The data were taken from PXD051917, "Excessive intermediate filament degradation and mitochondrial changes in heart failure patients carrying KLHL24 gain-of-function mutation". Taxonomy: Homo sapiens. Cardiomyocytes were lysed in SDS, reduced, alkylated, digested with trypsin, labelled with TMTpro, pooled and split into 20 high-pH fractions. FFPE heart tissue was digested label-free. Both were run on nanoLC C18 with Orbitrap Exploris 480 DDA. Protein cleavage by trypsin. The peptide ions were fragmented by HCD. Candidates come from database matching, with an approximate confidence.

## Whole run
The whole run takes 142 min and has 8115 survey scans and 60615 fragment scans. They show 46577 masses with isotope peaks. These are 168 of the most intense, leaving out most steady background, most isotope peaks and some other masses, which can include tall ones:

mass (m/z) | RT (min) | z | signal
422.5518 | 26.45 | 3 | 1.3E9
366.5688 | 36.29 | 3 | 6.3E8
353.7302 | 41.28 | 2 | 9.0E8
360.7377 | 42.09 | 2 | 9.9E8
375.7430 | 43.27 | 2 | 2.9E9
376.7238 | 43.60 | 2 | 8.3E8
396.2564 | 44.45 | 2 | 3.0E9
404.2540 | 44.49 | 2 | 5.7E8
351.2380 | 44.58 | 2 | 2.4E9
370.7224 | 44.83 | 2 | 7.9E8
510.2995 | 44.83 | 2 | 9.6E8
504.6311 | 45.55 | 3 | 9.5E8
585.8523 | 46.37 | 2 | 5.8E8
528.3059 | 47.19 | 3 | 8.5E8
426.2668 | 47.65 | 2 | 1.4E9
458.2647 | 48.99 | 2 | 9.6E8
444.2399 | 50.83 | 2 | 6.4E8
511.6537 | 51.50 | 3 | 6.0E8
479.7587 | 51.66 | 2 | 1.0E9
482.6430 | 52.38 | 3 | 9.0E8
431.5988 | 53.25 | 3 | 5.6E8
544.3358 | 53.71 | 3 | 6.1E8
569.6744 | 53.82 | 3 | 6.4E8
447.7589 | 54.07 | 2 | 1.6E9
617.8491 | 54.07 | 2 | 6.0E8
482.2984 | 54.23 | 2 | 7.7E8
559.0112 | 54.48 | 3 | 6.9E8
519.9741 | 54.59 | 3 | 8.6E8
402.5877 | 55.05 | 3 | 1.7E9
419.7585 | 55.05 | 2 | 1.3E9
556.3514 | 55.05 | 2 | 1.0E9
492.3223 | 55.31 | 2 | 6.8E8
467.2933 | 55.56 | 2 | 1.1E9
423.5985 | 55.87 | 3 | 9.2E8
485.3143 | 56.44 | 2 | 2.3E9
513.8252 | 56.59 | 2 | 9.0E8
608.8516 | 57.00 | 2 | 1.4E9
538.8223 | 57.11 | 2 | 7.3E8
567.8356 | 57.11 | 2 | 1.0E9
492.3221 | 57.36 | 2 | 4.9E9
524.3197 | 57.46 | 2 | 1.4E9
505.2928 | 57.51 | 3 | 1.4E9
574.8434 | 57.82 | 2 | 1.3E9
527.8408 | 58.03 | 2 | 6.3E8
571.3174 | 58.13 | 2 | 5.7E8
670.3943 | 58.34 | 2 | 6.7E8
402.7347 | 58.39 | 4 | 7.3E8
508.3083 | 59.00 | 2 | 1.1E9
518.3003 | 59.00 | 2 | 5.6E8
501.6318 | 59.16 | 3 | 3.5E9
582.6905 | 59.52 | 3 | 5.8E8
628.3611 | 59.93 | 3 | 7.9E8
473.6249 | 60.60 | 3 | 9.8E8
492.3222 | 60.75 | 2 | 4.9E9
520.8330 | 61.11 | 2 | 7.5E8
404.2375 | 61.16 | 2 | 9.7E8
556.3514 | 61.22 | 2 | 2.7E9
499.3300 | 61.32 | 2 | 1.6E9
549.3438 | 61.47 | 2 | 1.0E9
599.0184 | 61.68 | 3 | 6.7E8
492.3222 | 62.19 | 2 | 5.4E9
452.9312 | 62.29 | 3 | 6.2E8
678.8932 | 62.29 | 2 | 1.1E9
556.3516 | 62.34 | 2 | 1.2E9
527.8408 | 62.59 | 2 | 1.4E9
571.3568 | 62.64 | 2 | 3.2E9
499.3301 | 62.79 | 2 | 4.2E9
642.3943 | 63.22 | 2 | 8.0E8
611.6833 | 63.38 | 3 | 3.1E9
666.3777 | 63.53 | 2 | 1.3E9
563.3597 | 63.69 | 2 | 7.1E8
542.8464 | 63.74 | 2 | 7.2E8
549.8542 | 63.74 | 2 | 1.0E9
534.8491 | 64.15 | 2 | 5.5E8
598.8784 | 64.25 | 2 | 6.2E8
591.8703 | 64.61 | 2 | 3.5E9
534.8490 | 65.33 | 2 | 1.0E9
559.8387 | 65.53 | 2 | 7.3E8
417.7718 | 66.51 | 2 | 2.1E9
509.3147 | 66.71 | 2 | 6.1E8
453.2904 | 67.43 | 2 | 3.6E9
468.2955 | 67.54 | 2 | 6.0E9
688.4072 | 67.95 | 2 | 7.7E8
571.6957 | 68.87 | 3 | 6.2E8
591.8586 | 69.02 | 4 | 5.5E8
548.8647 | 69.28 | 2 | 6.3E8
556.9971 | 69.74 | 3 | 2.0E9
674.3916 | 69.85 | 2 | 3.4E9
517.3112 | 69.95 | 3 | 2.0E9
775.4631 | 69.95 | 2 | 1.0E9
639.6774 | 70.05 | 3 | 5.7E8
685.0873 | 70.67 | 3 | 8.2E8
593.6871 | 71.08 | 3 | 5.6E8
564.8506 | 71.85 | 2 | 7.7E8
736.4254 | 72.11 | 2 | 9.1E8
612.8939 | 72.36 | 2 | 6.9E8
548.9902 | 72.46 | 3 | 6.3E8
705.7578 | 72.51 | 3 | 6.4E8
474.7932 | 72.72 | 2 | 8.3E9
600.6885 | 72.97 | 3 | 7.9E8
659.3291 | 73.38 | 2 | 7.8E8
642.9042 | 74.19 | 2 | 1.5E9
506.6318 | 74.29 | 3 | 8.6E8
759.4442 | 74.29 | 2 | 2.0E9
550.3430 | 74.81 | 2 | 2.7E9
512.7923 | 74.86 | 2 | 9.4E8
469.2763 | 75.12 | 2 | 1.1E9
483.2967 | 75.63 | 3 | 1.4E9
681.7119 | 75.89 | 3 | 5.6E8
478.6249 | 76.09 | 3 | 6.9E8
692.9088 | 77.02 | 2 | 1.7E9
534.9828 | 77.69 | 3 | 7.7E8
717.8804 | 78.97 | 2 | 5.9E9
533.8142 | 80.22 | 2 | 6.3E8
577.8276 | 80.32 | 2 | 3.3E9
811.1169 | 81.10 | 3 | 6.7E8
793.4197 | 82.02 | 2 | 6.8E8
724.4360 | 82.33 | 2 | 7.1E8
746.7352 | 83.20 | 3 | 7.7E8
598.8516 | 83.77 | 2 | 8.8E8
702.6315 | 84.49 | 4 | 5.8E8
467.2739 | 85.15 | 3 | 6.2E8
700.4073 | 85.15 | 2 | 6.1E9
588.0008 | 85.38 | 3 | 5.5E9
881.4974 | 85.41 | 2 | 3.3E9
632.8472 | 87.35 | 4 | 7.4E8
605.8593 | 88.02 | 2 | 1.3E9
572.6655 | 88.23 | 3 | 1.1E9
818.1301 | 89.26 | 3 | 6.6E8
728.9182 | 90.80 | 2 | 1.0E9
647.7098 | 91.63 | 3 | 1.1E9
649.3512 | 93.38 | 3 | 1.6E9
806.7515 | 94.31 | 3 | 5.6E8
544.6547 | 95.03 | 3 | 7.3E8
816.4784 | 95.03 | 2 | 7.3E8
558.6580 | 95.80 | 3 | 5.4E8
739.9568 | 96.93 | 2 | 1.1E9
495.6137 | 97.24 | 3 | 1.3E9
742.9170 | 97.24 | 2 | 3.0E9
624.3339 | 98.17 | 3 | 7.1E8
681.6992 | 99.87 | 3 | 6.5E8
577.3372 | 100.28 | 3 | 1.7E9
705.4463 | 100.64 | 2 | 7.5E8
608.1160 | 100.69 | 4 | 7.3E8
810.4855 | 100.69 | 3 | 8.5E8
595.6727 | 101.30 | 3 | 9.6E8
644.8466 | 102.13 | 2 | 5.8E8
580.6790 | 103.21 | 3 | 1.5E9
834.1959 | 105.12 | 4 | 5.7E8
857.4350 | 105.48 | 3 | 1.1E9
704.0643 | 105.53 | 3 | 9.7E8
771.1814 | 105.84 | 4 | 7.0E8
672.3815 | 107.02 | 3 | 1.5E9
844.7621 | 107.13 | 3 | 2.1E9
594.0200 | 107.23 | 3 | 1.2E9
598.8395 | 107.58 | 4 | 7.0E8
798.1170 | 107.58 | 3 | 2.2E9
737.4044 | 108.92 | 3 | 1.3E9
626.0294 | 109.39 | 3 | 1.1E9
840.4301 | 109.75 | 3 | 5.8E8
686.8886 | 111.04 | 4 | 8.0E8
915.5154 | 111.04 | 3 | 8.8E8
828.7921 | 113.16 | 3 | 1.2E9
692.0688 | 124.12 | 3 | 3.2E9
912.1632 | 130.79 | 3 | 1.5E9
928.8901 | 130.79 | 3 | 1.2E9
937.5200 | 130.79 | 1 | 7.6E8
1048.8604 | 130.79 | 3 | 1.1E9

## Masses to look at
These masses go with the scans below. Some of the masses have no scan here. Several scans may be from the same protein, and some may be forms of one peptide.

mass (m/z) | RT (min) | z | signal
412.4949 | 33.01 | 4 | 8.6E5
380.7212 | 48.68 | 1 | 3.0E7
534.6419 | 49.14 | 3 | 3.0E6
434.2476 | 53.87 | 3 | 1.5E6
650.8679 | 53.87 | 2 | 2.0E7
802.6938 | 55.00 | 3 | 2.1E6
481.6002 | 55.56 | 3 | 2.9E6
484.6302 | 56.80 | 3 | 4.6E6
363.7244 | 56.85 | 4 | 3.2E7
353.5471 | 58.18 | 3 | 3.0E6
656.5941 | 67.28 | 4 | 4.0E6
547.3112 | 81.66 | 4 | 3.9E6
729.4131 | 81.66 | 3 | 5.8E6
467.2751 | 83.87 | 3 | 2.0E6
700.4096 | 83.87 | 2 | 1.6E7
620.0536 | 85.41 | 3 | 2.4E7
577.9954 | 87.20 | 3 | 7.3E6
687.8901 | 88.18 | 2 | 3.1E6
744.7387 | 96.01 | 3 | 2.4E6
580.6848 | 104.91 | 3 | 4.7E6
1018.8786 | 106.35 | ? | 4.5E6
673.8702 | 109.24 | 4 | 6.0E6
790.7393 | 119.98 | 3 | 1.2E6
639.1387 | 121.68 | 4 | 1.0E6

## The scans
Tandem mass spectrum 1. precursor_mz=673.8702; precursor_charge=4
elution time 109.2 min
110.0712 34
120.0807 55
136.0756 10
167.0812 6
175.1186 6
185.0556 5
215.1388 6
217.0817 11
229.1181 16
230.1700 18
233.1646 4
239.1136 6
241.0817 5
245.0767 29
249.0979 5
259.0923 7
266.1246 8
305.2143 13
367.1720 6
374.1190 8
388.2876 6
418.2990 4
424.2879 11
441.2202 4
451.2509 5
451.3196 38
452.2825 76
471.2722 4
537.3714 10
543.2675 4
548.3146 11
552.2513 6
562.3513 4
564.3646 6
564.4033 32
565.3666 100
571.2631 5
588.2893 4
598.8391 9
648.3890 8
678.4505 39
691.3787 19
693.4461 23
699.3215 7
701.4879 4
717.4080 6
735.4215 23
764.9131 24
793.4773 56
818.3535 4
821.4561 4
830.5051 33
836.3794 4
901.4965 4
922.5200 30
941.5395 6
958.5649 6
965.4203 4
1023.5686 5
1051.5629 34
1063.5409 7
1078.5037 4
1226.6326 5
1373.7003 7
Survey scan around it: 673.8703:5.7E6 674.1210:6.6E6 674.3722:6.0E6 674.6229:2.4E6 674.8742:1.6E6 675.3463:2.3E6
Candidate peptides:
1. [+304.2071]-FIIDEELFGQTHQHELK[+304.2071] (confident, 99%)
Fragment assignments: immonium H 110.07, immonium F 120.08, DE-CO internal 217.08, ID internal 229.12, TH internal 239.11, EE-H2O internal 241.08, DE internal 245.08, EE internal 259.09, HQ internal 266.12, tag ion 305.21, QTH internal 367.17, DEE internal 374.12, a1 424.29, y1 451.32, b1 452.28, y5-NH3++ 471.27, a2 537.37, y6++ 548.31, y2 564.40, b2 565.37, y7++ 598.84, b3 678.45, y9++ 691.38, y3 693.45, y10++ 764.91, b4 793.48, y11++ 821.46, y4 830.51, b5 922.52, y5-NH3 941.54, y5 958.56, a6 1023.57, b6 1051.56

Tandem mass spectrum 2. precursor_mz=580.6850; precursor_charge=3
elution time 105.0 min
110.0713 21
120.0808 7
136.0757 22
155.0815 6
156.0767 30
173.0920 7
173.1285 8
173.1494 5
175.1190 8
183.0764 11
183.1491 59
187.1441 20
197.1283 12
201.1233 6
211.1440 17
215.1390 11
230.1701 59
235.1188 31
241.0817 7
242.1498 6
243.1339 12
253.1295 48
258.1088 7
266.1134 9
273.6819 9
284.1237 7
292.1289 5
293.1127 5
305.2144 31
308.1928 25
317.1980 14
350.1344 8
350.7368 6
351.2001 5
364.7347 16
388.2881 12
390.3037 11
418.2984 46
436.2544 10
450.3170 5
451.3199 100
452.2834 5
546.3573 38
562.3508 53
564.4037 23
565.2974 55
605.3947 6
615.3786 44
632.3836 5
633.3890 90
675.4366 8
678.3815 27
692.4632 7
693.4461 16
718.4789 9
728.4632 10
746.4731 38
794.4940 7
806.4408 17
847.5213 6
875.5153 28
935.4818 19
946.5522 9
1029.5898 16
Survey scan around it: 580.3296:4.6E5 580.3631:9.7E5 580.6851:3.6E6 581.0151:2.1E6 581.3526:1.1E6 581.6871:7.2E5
Candidate peptides:
1. [+304.2071]-IQSLEATIEK[+304.2071] (confident, 98%)
Fragment assignments: AT-H2O internal 155.08, AT internal 173.09, SL-CO internal 173.13, TI-CO internal 187.14, TI-H2O internal 197.13, SL internal 201.12, TI internal 215.14, LE internal 243.13, tag ion 305.21, a1 390.30, b1 418.30, y1 451.32, b2 546.36, y2-H2O 562.35, a3 605.39, b3-H2O 615.38, b3 633.39, y3-H2O 675.44, y3 693.45, a4 718.48, b4-H2O 728.46, b4 746.47, y4 794.49, y5-H2O 847.52, b5 875.52, b6 946.55, b7-H2O 1029.59
Probable co-eluting peptide: [+304.2071]-MELQEIQLK[+304.2071] (3+, m/z 580.68): y2 564.40, b2 565.30, b3 678.38, y3 692.46, b4 806.44, b5 935.48

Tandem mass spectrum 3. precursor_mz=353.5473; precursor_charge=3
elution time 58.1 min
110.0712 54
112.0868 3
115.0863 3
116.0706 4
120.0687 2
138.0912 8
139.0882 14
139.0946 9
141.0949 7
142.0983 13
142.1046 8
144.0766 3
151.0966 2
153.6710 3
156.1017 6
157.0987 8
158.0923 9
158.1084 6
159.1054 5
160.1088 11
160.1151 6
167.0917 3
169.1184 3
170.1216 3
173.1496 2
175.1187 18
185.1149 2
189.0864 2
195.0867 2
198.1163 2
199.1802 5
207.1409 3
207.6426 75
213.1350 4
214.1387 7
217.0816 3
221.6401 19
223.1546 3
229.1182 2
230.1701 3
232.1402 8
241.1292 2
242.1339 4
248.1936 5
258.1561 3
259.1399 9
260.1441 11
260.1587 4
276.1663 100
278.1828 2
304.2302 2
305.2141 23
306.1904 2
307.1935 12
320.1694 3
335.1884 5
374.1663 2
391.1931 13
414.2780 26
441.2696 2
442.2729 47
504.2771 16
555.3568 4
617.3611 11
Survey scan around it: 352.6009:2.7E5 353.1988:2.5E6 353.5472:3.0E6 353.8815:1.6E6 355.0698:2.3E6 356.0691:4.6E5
Candidate peptides:
1. LLQSLLDTR (probable, 90%)
Fragment assignments: immonium R-NH3 112.09, y1-NH3 158.09, y1 175.12, a2 199.18, y2-H2O 258.16, y2-NH3 259.14, y2 276.17, y3-NH3 374.17, y3 391.19, y4 504.28, y5 617.36

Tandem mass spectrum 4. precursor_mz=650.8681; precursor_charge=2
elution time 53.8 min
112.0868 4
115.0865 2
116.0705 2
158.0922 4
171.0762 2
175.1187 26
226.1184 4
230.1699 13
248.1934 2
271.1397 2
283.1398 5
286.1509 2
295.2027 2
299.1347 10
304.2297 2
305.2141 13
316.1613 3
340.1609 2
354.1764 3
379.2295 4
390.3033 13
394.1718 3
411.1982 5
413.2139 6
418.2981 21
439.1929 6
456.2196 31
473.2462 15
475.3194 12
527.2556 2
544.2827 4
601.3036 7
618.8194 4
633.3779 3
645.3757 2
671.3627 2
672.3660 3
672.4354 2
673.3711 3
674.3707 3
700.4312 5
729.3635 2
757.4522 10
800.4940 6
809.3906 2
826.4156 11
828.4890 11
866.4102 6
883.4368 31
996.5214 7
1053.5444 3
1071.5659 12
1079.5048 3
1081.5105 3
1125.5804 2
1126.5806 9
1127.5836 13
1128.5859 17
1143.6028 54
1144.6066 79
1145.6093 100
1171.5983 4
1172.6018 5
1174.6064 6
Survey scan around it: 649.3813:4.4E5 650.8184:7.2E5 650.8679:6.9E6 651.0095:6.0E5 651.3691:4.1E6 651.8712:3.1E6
Candidate peptides:
1. [+304.2071]-LGPQGAP[+15.9949]GQR (likely, 75%)
Fragment assignments: immonium R-NH3 112.09, y1-NH3 158.09, y1 175.12, GPQ internal 283.14, y2-NH3 286.15, P[+15.9949]GQ internal 299.13, tag ion 305.21, GPQG internal 340.16, PQGA internal 354.18, a1 390.30, b1 418.30, y4-NH3 456.22, y4 473.25, b2 475.32, y5-NH3 527.26, y5 544.28, y6 601.30, a4 672.44, b4 700.43, y7 729.36, b5 757.45, a6 800.49, y8-NH3 809.39, y8 826.42, b6 828.49, y9-NH3 866.41, y9 883.44

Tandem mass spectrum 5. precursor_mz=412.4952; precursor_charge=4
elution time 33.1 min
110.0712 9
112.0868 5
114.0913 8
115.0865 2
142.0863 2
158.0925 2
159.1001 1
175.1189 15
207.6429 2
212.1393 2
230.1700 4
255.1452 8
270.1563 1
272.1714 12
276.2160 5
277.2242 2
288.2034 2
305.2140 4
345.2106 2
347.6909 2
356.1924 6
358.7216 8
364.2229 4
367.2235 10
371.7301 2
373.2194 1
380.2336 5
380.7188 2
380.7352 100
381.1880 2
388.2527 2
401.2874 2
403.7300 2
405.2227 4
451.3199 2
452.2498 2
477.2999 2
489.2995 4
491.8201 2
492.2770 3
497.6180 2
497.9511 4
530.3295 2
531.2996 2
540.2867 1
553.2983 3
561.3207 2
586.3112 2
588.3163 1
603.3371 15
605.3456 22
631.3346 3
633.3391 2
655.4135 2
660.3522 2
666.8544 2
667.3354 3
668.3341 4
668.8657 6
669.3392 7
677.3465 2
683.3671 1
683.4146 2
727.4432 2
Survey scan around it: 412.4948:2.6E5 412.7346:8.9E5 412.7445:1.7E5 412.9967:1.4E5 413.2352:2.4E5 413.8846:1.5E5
Candidate peptides:
1. [+304.2071]-SK[+304.2071]EHERPR (confident, 98%)
Fragment assignments: immonium H 110.07, immonium R-NH3 112.09, y1-NH3 158.09, y1 175.12, y2-NH3 255.15, y4-H2O++ 270.16, y2 272.17, tag ion 305.21, y5++ 347.69, b4+++ 364.22, b3++ 477.30, y4-NH3 540.29, y5-NH3 677.35

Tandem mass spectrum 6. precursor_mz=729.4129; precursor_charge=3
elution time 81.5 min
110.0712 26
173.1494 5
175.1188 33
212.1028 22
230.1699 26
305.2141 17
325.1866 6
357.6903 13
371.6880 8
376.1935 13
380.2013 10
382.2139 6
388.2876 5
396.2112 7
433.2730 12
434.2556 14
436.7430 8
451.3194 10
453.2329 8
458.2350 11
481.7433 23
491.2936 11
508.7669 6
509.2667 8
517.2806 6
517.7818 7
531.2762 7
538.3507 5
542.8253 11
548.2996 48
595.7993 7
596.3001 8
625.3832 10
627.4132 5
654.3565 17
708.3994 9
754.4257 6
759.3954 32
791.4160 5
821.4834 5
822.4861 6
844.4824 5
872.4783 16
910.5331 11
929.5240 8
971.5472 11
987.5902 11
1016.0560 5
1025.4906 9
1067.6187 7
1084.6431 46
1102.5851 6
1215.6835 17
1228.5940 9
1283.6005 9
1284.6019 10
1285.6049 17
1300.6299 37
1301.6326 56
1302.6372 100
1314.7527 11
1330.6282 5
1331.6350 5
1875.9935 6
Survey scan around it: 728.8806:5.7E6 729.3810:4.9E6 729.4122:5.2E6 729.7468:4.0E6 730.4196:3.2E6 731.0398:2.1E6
Candidate peptides:
1. [+304.2071]-ENPNLVMPPK[+304.2071]PADR (confident, 99%)
Fragment assignments: y1 175.12, tag ion 305.21, PNL internal 325.19, b1 434.26, y4 458.24, b2-NH3 531.28, y7++ 542.83, b2 548.30, PPK[+304.2071] internal 627.41, b4 759.40, a5 844.48, b5 872.48, PPK[+304.2071]PAD internal 910.53, b6 971.55, y6 987.59, y7-NH3 1067.62, y7 1084.64, b7 1102.59, y8 1215.68, y9 1314.75

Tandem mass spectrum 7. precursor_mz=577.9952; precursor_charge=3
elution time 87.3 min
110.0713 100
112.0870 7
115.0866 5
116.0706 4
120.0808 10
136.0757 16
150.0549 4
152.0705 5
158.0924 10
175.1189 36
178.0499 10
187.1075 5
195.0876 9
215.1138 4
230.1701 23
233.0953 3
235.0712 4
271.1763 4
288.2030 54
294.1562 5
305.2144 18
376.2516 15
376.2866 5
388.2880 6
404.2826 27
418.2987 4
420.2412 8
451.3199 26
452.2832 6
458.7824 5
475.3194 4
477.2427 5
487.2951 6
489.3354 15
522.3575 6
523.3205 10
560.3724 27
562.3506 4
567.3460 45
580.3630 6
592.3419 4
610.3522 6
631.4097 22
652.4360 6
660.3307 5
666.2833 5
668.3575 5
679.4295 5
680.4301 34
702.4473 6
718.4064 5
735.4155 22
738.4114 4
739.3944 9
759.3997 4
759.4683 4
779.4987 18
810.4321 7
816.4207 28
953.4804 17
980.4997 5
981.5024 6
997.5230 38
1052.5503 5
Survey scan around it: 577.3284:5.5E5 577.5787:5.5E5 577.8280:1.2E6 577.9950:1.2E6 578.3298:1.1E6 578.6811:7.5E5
Candidate peptides:
1. [+304.2071]-VYIVHGVQEDLR (confident, 99%)
Fragment assignments: immonium H 110.07, immonium R-NH3 112.09, immonium Y 136.08, y1-NH3 158.09, y1 175.12, HG internal 195.09, y2-NH3 271.18, y2 288.20, VHG internal 294.16, tag ion 305.21, a1 376.29, b1 404.28, b5++ 458.78, y8++ 477.24, b6++ 487.30, b2 567.35, b8-NH3++ 592.34, a3 652.44, y5 660.33, b3 680.43, y6 759.40, b4 779.50, y7 816.42, y8 953.48, y9 1052.55

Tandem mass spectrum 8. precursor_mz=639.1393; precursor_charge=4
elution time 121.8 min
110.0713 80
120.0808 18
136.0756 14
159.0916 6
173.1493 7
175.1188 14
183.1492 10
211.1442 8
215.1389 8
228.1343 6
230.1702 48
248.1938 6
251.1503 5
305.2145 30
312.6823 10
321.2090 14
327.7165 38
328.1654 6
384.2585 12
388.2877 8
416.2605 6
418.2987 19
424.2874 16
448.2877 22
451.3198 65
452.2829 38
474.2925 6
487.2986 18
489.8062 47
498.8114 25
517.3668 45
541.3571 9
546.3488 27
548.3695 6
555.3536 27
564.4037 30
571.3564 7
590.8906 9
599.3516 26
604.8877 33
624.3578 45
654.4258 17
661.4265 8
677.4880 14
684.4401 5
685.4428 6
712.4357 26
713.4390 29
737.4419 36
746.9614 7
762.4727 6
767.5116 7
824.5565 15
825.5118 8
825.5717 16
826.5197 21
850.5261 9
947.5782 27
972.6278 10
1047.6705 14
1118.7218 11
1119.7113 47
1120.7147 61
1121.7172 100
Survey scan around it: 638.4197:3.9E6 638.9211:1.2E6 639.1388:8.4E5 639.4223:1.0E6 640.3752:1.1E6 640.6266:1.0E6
Candidate peptides:
1. [+304.2071]-LVHLQTLVLNGNPLLHAQLR (confident, 99%)
Fragment assignments: immonium H 110.07, y1 175.12, PL-CO internal 183.15, PL internal 211.14, TL internal 215.14, LN internal 228.13, HL internal 251.15, tag ion 305.21, y5++ 312.68, b3++ 327.72, b4++ 384.26, y3 416.26, b1 418.30, b5++ 448.29, y8++ 474.29, y4 487.30, b6-H2O++ 489.81, b6++ 498.81, b2 517.37, b7-H2O++ 546.35, b7++ 555.35, b8++ 604.89, y5 624.36, b3 654.43, b9++ 661.43, y6 737.44, b11++ 746.96, b4 767.51, y7 850.53, y8 947.58

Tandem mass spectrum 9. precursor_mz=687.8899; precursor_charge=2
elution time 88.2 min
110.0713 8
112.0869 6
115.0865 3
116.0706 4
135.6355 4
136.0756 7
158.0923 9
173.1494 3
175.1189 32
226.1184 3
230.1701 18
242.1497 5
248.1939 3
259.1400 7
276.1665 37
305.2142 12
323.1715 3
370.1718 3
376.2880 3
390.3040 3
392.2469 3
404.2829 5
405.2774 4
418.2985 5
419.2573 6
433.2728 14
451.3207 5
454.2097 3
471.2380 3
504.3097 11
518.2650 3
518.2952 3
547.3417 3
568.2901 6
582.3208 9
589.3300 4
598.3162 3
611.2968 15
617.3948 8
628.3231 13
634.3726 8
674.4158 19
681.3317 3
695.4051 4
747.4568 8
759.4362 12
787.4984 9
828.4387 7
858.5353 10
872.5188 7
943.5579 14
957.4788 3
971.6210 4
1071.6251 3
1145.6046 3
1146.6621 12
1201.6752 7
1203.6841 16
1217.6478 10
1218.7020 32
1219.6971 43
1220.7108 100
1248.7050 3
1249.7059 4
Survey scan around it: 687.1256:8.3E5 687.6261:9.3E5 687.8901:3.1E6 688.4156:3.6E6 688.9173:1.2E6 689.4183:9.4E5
Candidate peptides:
1. [+304.2071]-LESLPPQMR (confident, 99%)
Fragment assignments: immonium R-NH3 112.09, y1-NH3 158.09, y1 175.12, tag ion 305.21, a1 390.30, b1 418.30, b2 547.34, y5-NH3 611.30, y5 628.32, b3 634.37, b4 747.46, y7 828.44, y8 957.48
Probable co-eluting peptide: [+304.2071]-QAIGIALETR (2+, m/z 688.42): y2 276.17, b2 504.31, y4 518.30, y5 589.33, b3 617.39, b4 674.42, y7 759.44, b5 787.50, b6 858.54, y8 872.52, y9 943.56, b7 971.62

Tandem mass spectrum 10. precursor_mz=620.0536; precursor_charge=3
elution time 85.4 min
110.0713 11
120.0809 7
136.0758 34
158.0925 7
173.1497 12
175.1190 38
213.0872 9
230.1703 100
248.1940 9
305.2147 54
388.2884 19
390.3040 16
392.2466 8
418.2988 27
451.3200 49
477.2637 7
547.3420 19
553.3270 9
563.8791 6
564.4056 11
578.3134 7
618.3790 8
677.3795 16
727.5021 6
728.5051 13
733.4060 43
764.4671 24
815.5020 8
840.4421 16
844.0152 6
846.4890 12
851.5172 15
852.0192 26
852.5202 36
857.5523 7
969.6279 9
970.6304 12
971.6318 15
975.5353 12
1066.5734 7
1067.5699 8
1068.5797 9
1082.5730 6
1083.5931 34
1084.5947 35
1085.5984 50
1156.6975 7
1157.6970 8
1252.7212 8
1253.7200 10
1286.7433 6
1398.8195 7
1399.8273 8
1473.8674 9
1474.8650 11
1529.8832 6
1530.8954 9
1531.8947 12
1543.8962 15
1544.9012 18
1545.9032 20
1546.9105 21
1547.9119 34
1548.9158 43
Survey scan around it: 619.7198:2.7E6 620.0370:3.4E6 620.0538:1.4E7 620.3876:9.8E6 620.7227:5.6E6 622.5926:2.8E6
Candidate peptides:
1. [+304.2071]-LEADLEK[+304.2071]K[+304.2071] (confident, 99%)
Fragment assignments: tag ion 305.21, a1 390.30, b1 418.30, y1 451.32, b2 547.34, b3 618.38, b4 733.41, b5 846.49, b6 975.54

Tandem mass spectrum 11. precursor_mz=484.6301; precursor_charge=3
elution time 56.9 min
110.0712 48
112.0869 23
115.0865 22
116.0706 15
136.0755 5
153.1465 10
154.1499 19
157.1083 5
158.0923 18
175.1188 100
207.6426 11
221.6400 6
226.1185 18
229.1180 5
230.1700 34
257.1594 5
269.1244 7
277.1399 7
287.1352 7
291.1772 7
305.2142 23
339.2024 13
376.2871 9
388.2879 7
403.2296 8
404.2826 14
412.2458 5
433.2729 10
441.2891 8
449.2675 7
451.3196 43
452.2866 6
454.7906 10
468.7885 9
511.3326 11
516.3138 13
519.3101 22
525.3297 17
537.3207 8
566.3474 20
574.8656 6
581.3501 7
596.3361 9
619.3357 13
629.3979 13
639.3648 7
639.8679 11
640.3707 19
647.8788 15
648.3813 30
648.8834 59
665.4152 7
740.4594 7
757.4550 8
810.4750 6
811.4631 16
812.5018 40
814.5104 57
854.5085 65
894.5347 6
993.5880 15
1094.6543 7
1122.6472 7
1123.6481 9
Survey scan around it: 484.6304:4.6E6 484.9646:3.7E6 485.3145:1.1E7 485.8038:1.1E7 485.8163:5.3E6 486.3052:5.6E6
Candidate peptides:
1. [+304.2071]-HRPQLLVER (confident, 99%)
Fragment assignments: immonium H 110.07, immonium R-NH3 112.09, y1-H2O 157.11, y1-NH3 158.09, y1 175.12, b1++ 221.64, y2-NH3 287.14, b2-NH3++ 291.18, tag ion 305.21, PQL internal 339.20, y3 403.23, b4++ 412.25, PQLL internal 452.29, b5++ 468.79, y4 516.31, b6++ 525.33, b7-NH3++ 566.35, b7++ 574.87, b2-NH3 581.35, y5 629.40, y6 757.46, y7 854.51, y8-NH3 993.59

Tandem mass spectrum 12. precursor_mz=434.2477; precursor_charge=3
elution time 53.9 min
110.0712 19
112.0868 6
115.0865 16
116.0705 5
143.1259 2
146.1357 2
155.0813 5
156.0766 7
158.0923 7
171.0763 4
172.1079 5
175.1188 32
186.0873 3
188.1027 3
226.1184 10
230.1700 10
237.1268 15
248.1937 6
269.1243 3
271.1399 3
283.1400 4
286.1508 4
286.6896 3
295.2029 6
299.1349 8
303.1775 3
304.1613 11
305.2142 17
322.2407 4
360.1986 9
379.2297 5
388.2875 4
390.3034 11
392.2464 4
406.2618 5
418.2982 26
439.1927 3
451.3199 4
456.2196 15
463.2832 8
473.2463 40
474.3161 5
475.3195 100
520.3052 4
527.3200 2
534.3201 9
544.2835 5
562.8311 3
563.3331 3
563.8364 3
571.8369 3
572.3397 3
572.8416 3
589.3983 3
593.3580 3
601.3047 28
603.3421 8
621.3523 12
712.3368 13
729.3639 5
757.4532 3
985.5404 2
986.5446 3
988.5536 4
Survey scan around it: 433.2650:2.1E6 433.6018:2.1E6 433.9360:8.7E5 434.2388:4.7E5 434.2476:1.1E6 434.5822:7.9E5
Candidate peptides:
1. [+304.2071]-LGPQGAP[+15.9949]GQR (probable, 90%)
Fragment assignments: immonium R-NH3 112.09, GP internal 155.08, y1-NH3 158.09, P[+15.9949]G internal 171.08, y1 175.12, QG internal 186.09, PQ internal 226.12, y4++ 237.13, GPQ internal 283.14, y2-NH3 286.15, P[+15.9949]GQ internal 299.13, y2 303.18, tag ion 305.21, y3 360.20, a1 390.30, b1 418.30, y4-NH3 456.22, y4 473.25, b2 475.32, y5 544.28, y6 601.30, y7-NH3 712.34, y7 729.36, b5 757.45

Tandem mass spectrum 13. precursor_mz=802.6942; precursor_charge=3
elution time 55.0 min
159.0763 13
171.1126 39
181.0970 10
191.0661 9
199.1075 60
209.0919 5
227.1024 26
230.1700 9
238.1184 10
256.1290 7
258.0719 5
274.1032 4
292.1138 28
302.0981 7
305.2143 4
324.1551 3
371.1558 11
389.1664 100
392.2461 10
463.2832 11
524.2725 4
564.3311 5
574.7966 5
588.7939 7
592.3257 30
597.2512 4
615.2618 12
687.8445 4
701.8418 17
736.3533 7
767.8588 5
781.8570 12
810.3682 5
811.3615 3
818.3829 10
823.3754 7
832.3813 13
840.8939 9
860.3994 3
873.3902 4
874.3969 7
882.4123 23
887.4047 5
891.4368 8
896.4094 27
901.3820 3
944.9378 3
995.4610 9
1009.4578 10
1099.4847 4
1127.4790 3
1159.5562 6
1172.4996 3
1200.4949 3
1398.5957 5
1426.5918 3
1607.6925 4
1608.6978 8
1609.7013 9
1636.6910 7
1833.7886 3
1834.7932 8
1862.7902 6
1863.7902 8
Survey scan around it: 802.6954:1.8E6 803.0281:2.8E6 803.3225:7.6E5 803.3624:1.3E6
Candidate peptides:
1. [+304.2071]-SAEPSDREPEC[+57.0215]TQPEPTGD (confident, 99%)
Fragment assignments: TG internal 159.08, PT-CO internal 171.11, PT-H2O internal 181.10, y2 191.07, PT internal 199.11, EP-H2O internal 209.09, EP internal 227.10, PTG-H2O internal 238.12, PTG internal 256.13, y3-H2O 274.10, y3 292.11, tag ion 305.21, PEP internal 324.16, y4-H2O 371.16, y4 389.17, b1 392.25, b2 463.28, b7++ 524.27, a3 564.33, b8++ 588.79, b3 592.33, y6-H2O 597.25, y6 615.26, b10++ 701.84, b11++ 781.86, b12-H2O++ 823.38, b12++ 832.38, b13-H2O++ 887.40, b6 891.44, b13++ 896.41, b14++ 944.94, b15++ 1009.46, b8-NH3 1159.56

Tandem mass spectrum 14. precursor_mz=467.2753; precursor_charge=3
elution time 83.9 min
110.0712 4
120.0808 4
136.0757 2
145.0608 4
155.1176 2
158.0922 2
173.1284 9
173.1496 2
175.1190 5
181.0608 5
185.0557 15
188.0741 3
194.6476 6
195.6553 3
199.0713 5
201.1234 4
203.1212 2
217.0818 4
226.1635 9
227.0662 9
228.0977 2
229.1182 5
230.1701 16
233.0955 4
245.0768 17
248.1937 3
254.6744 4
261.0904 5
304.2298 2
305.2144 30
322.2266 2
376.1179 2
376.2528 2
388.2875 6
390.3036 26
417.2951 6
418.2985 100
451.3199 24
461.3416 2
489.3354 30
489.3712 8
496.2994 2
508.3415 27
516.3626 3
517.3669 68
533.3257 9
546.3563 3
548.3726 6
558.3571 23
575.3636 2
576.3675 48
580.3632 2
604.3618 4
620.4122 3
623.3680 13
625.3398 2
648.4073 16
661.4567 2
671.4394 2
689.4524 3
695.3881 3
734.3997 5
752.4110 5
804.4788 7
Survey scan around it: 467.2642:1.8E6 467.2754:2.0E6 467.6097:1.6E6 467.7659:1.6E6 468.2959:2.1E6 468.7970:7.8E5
Candidate peptides:
1. [+304.2071]-LVMEDGK[+304.2071] (confident, 99%)
Fragment assignments: ED-CO internal 217.08, y1++ 226.16, ED-H2O internal 227.07, ME-CO internal 233.10, ED internal 245.08, y2++ 254.67, ME internal 261.09, tag ion 305.21, MED internal 376.12, a1 390.30, b1 418.30, y1 451.32, a2 489.37, y2 508.34, b2 517.37, a3 620.41, y3 623.37, b3 648.41, y4-H2O 734.40, y4 752.41

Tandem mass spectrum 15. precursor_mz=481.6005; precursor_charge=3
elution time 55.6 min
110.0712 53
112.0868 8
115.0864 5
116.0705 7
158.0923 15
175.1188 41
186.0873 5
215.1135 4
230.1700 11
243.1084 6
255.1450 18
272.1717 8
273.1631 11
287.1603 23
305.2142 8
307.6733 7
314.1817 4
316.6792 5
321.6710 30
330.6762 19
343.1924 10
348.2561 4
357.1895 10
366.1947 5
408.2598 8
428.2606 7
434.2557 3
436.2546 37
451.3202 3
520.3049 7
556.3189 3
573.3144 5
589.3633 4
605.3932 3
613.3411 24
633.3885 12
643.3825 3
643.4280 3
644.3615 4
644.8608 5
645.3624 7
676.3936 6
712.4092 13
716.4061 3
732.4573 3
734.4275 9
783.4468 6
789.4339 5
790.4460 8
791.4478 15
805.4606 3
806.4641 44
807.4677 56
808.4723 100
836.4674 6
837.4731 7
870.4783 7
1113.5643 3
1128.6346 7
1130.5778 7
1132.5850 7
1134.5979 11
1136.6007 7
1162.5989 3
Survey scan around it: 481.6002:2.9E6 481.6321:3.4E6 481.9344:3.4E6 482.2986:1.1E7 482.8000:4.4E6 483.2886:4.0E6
Candidate peptides:
1. [+304.2071]-MHSAVGQGVPR (confident, 99%)
Fragment assignments: immonium H 110.07, immonium R-NH3 112.09, y1-NH3 158.09, y1 175.12, GQ internal 186.09, GQG internal 243.11, y2-NH3 255.15, y2 272.17, b2++ 287.16, tag ion 305.21, b3-H2O++ 321.67, b3++ 330.68, b4-H2O++ 357.19, b4++ 366.19, a1 408.26, y4 428.26, b1 436.25, y5 556.32, b2 573.31, y6 613.34, y7 712.41, y8 783.45, y9 870.48

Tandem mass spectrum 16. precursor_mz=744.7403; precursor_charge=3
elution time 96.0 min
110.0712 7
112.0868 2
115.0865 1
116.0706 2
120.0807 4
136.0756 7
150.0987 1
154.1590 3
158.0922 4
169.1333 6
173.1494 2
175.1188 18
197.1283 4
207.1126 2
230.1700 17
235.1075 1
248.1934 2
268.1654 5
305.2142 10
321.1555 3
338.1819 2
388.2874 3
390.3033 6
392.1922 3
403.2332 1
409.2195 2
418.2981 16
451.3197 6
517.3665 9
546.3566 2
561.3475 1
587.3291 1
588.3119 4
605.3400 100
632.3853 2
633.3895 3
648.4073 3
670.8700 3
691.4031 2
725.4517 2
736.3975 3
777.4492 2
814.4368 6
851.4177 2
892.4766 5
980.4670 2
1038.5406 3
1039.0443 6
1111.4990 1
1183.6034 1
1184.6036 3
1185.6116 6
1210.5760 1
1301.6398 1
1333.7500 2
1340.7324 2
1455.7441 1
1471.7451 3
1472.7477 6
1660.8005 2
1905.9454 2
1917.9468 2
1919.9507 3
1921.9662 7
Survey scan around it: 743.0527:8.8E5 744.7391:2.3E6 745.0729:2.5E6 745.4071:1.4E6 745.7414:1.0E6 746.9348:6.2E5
Compared with scan 14, this peptide measures about 832.39 Da heavier. The peaks in common include that scan's b1, b2 and b3. Shifted by that mass, divided by the ion's charge: scan 14's y2 to 1340.73 (y9 here), y2++ to 670.87 (y9++ here), y3 to 1455.74 (y10 here).
Candidate peptides:
1. [+304.2071]-LVMEDGK[+304.2071]MDPVAYR (confident, 99%)
Fragment assignments: immonium R-NH3 112.09, immonium Y 136.08, y1-NH3 158.09, PV-CO internal 169.13, y1 175.12, PV internal 197.13, AY-CO internal 207.11, AY internal 235.11, PVA internal 268.17, tag ion 305.21, y2-NH3 321.16, y2 338.18, a1 390.30, y3-NH3 392.19, y3 409.22, b1 418.30, b2 517.37, y5-NH3 588.31, y5 605.34, b3 648.41, y9++ 670.87, b7++ 691.40, DGK[+304.2071]M internal 736.40, b4 777.45, b9++ 814.44, b5 892.48, y9 1340.73, y10 1455.74

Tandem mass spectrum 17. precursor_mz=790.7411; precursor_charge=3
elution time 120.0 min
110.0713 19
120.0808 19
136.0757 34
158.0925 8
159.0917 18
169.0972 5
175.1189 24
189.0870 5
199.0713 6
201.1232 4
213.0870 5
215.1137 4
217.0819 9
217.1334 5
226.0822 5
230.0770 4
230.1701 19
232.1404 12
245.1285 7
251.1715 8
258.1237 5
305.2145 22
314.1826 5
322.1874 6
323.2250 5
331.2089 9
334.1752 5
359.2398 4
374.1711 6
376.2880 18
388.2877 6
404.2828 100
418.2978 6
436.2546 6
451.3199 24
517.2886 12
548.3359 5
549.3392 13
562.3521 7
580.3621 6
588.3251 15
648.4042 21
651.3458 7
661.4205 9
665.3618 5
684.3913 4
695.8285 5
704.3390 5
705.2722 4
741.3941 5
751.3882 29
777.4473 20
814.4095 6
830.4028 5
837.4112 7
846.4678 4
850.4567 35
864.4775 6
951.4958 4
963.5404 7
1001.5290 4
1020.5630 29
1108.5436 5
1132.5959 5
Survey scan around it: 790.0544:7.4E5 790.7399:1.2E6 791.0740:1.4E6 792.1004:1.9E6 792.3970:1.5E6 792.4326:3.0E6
Candidate peptides:
1. [+304.2071]-VPFESEDNQGIVYAWVGR (confident, 99%)
Fragment assignments: immonium F 120.08, immonium Y 136.08, y1-NH3 158.09, immonium W 159.09, y1 175.12, ES-CO internal 189.09, ES-H2O internal 199.07, y2-NH3 215.11, ES internal 217.08, PF-CO internal 217.13, DN internal 230.08, y2 232.14, PF internal 245.13, AW internal 258.12, tag ion 305.21, y3-NH3 314.18, y3 331.21, VYA internal 334.18, PFE internal 374.17, a1 376.29, b1 404.28, y4 517.29, y5 588.33, b3 648.40, PFESED internal 705.27, y6 751.39, b4 777.45, b5-H2O 846.47, y7 850.46, b5 864.48, y8 963.54, y9 1020.56, b7 1108.54
Probable co-eluting peptide: [+304.2071]-MSQYLESM[+15.9949]QIGDTIEFR (3+, m/z 790.05): y2 322.19, b3 651.35, y5 665.36, b4 814.41, y7 837.41

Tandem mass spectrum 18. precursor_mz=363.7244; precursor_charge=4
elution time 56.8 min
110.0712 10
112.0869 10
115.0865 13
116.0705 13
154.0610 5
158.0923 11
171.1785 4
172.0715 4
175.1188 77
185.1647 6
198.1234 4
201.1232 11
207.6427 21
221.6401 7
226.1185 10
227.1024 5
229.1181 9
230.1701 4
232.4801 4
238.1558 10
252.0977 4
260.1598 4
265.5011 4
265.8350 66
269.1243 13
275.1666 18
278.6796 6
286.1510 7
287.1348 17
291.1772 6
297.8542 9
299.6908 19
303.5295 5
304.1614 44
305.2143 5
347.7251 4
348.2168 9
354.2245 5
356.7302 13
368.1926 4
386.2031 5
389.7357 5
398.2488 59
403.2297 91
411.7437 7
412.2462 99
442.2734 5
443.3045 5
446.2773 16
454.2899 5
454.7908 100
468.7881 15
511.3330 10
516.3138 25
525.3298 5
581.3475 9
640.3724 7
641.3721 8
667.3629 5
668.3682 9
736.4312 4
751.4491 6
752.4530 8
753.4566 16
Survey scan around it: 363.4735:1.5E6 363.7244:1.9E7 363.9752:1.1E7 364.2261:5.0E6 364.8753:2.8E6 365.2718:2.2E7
Same neutral mass as scan 11, at another charge and at about the same time. Recurring here: scan 11's b1++, b4++, b5++, b6++, y1, y3 and y4.
Candidate peptides:
1. [+304.2071]-HRPQLLVER (confident, 99%)
Fragment assignments: immonium H 110.07, immonium R-NH3 112.09, y1-NH3 158.09, y1 175.12, PQ-CO internal 198.12, VE-CO internal 201.12, b1++ 221.64, PQ internal 226.12, VE internal 229.12, b3+++ 232.48, b4+++ 275.17, y2-H2O 286.15, y2-NH3 287.13, b2-NH3++ 291.18, b2++ 299.69, y2 304.16, tag ion 305.21, b3++ 348.22, y3-NH3 386.20, y3 403.23, b4++ 412.25, b1 442.27, b5++ 468.79, y4 516.31, b6++ 525.33, b2-NH3 581.35

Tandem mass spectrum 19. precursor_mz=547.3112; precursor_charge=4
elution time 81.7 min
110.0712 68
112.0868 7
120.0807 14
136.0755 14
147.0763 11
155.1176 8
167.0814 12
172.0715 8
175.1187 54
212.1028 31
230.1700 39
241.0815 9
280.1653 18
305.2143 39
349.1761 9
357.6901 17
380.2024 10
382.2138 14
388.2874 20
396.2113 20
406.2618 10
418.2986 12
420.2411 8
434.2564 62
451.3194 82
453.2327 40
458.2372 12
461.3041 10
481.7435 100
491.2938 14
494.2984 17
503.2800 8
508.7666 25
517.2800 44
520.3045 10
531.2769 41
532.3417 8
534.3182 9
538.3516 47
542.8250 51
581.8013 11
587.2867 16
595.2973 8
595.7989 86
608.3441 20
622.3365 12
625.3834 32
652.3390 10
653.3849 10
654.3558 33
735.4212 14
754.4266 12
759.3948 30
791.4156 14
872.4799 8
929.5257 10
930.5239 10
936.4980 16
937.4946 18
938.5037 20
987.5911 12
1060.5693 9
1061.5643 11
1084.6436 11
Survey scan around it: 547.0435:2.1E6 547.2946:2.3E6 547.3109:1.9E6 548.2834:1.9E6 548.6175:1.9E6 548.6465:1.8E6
Same neutral mass as scan 6, at another charge and at about the same time. Shared peaks include scan 6's b1, b4, b5, y1, y4, y6, y7 and y7++.
Candidate peptides:
1. [+304.2071]-ENPNLVMPPK[+304.2071]PADR (confident, 99%)
Fragment assignments: immonium R-NH3 112.09, y1 175.12, tag ion 305.21, a1 406.26, b1 434.26, y4 458.24, y6++ 494.30, a2 520.30, b2-NH3 531.28, y7++ 542.83, y8++ 608.34, b4 759.39, b5 872.48, y6 987.59, y7 1084.64

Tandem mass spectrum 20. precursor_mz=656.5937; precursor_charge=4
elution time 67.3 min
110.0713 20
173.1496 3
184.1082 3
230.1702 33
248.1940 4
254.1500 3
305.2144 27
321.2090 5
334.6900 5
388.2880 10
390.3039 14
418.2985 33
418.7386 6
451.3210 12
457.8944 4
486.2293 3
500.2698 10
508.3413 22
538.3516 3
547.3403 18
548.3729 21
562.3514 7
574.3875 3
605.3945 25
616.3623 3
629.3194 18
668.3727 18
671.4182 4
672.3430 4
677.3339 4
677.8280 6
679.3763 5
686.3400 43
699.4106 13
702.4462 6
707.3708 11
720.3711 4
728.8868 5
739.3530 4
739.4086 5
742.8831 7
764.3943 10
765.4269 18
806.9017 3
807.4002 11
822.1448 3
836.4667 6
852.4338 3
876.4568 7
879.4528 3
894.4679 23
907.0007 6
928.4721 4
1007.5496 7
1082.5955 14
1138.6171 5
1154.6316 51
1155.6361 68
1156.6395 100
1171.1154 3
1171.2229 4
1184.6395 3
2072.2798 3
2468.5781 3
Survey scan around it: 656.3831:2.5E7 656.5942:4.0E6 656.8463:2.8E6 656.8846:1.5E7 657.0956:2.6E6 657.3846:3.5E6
Candidate peptides:
1. [+304.2071]-TGVHHYSGNNIELGTAC[+57.0215]GK[+304.2071] (confident, 99%)
Fragment assignments: immonium H 110.07, tag ion 305.21, y3++ 334.69, b5++ 418.74, y1 451.32, b10+++ 457.89, b6++ 500.27, y2 508.34, b3 562.35, b9++ 629.32, y3 668.37, a4 671.42, b10-H2O++ 677.33, b10-NH3++ 677.83, b10++ 686.34, b4 699.41, y4 739.41, b11++ 742.88, b12++ 807.40, b5 836.47

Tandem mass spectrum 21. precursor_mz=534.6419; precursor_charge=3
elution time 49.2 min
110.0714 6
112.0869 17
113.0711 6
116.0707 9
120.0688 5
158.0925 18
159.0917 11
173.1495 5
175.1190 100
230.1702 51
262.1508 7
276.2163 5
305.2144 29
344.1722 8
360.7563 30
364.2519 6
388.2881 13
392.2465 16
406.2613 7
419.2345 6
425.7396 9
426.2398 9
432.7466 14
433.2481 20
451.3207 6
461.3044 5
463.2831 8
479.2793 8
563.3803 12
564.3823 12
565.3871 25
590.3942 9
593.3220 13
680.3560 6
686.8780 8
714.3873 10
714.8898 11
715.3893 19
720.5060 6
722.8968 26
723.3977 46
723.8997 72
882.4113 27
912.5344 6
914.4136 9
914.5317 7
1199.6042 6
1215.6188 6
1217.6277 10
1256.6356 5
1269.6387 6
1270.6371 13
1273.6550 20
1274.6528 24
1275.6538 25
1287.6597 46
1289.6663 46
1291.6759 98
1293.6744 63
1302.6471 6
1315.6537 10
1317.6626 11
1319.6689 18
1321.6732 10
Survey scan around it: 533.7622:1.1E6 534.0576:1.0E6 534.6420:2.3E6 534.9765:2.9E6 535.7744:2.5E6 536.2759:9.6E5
Candidate peptides:
1. [+304.2071]-SSNSSDLK[+304.2071]R (confident, 99%)
Fragment assignments: immonium R-NH3 112.09, y1-NH3 158.09, y1 175.12, tag ion 305.21, y3++ 360.76, a1 364.25, b1 392.25, b2 479.28, y2-NH3 590.39, b3 593.32, b4 680.36, y3 720.51, b6 882.41

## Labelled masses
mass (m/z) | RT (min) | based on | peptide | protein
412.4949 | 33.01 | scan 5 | [+304.2071]-SK[+304.2071]EHERPR | FLII
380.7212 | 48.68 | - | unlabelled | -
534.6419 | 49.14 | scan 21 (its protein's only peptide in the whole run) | [+304.2071]-SSNSSDLK[+304.2071]R | ZFY (or a close relative) (rests on one peptide)
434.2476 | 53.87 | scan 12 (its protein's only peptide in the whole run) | [+304.2071]-LGPQGAP[+15.9949]GQR | COL5A2 (rests on one peptide)
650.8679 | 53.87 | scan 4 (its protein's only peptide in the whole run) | [+304.2071]-LGPQGAP[+15.9949]GQR (uncertain) | COL5A2, if the peptide is right (rests on one peptide)
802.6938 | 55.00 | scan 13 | [+304.2071]-SAEPSDREPEC[+57.0215]TQPEPTGD | TBC1D1
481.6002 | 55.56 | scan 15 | [+304.2071]-MHSAVGQGVPR | TBC1D1
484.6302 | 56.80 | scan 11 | [+304.2071]-HRPQLLVER | QARS1
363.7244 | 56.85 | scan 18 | [+304.2071]-HRPQLLVER | QARS1
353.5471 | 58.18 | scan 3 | LLQSLLDTR | FLII
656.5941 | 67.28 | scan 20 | [+304.2071]-TGVHHYSGNNIELGTAC[+57.0215]GK[+304.2071] | RPL30
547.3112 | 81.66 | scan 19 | [+304.2071]-ENPNLVMPPK[+304.2071]PADR | FLII
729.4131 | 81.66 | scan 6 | [+304.2071]-ENPNLVMPPK[+304.2071]PADR | FLII
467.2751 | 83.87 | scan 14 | [+304.2071]-LVMEDGK[+304.2071] | QARS1
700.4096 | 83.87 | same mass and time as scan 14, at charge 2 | [+304.2071]-LVMEDGK[+304.2071] | QARS1
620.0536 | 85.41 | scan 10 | [+304.2071]-LEADLEK[+304.2071]K[+304.2071] | QARS1
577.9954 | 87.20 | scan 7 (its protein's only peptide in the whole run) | [+304.2071]-VYIVHGVQEDLR | EXOSC7 (rests on one peptide)
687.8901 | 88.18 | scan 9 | [+304.2071]-LESLPPQMR | FLII
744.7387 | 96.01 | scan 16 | [+304.2071]-LVMEDGK[+304.2071]MDPVAYR | QARS1
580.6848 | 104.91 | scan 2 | [+304.2071]-IQSLEATIEK[+304.2071] | TBC1D1
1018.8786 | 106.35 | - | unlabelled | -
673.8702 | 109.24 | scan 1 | [+304.2071]-FIIDEELFGQTHQHELK[+304.2071] | NEDD4 (or a close relative)
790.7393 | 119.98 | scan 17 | [+304.2071]-VPFESEDNQGIVYAWVGR | FLII
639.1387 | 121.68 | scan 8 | [+304.2071]-LVHLQTLVLNGNPLLHAQLR | FLII

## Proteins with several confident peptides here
- Scans 2, 13 and 15: 3 peptides of TBC1 domain family member 1 (TBC1D1, Q86TI0). These scans cover residues 793-803, 1108-1117 and 1150-1168 of its 1168 residues.
- Scans 3, 5, 6, 8, 9, 17 and 19: 6 peptides of Protein flightless-1 homolog (FLII, Q13045). These scans cover residues 163-171, 173-192, 372-385, 765-773, 1090-1107 and 1233-1240 of its 1269 residues.
- Scans 10, 11, 14, 16 and 18: 4 peptides of Glutamine--tRNA ligase (QARS1, P47897). These scans cover residues 133-141, 181-188 and 406-419 of its 775 residues.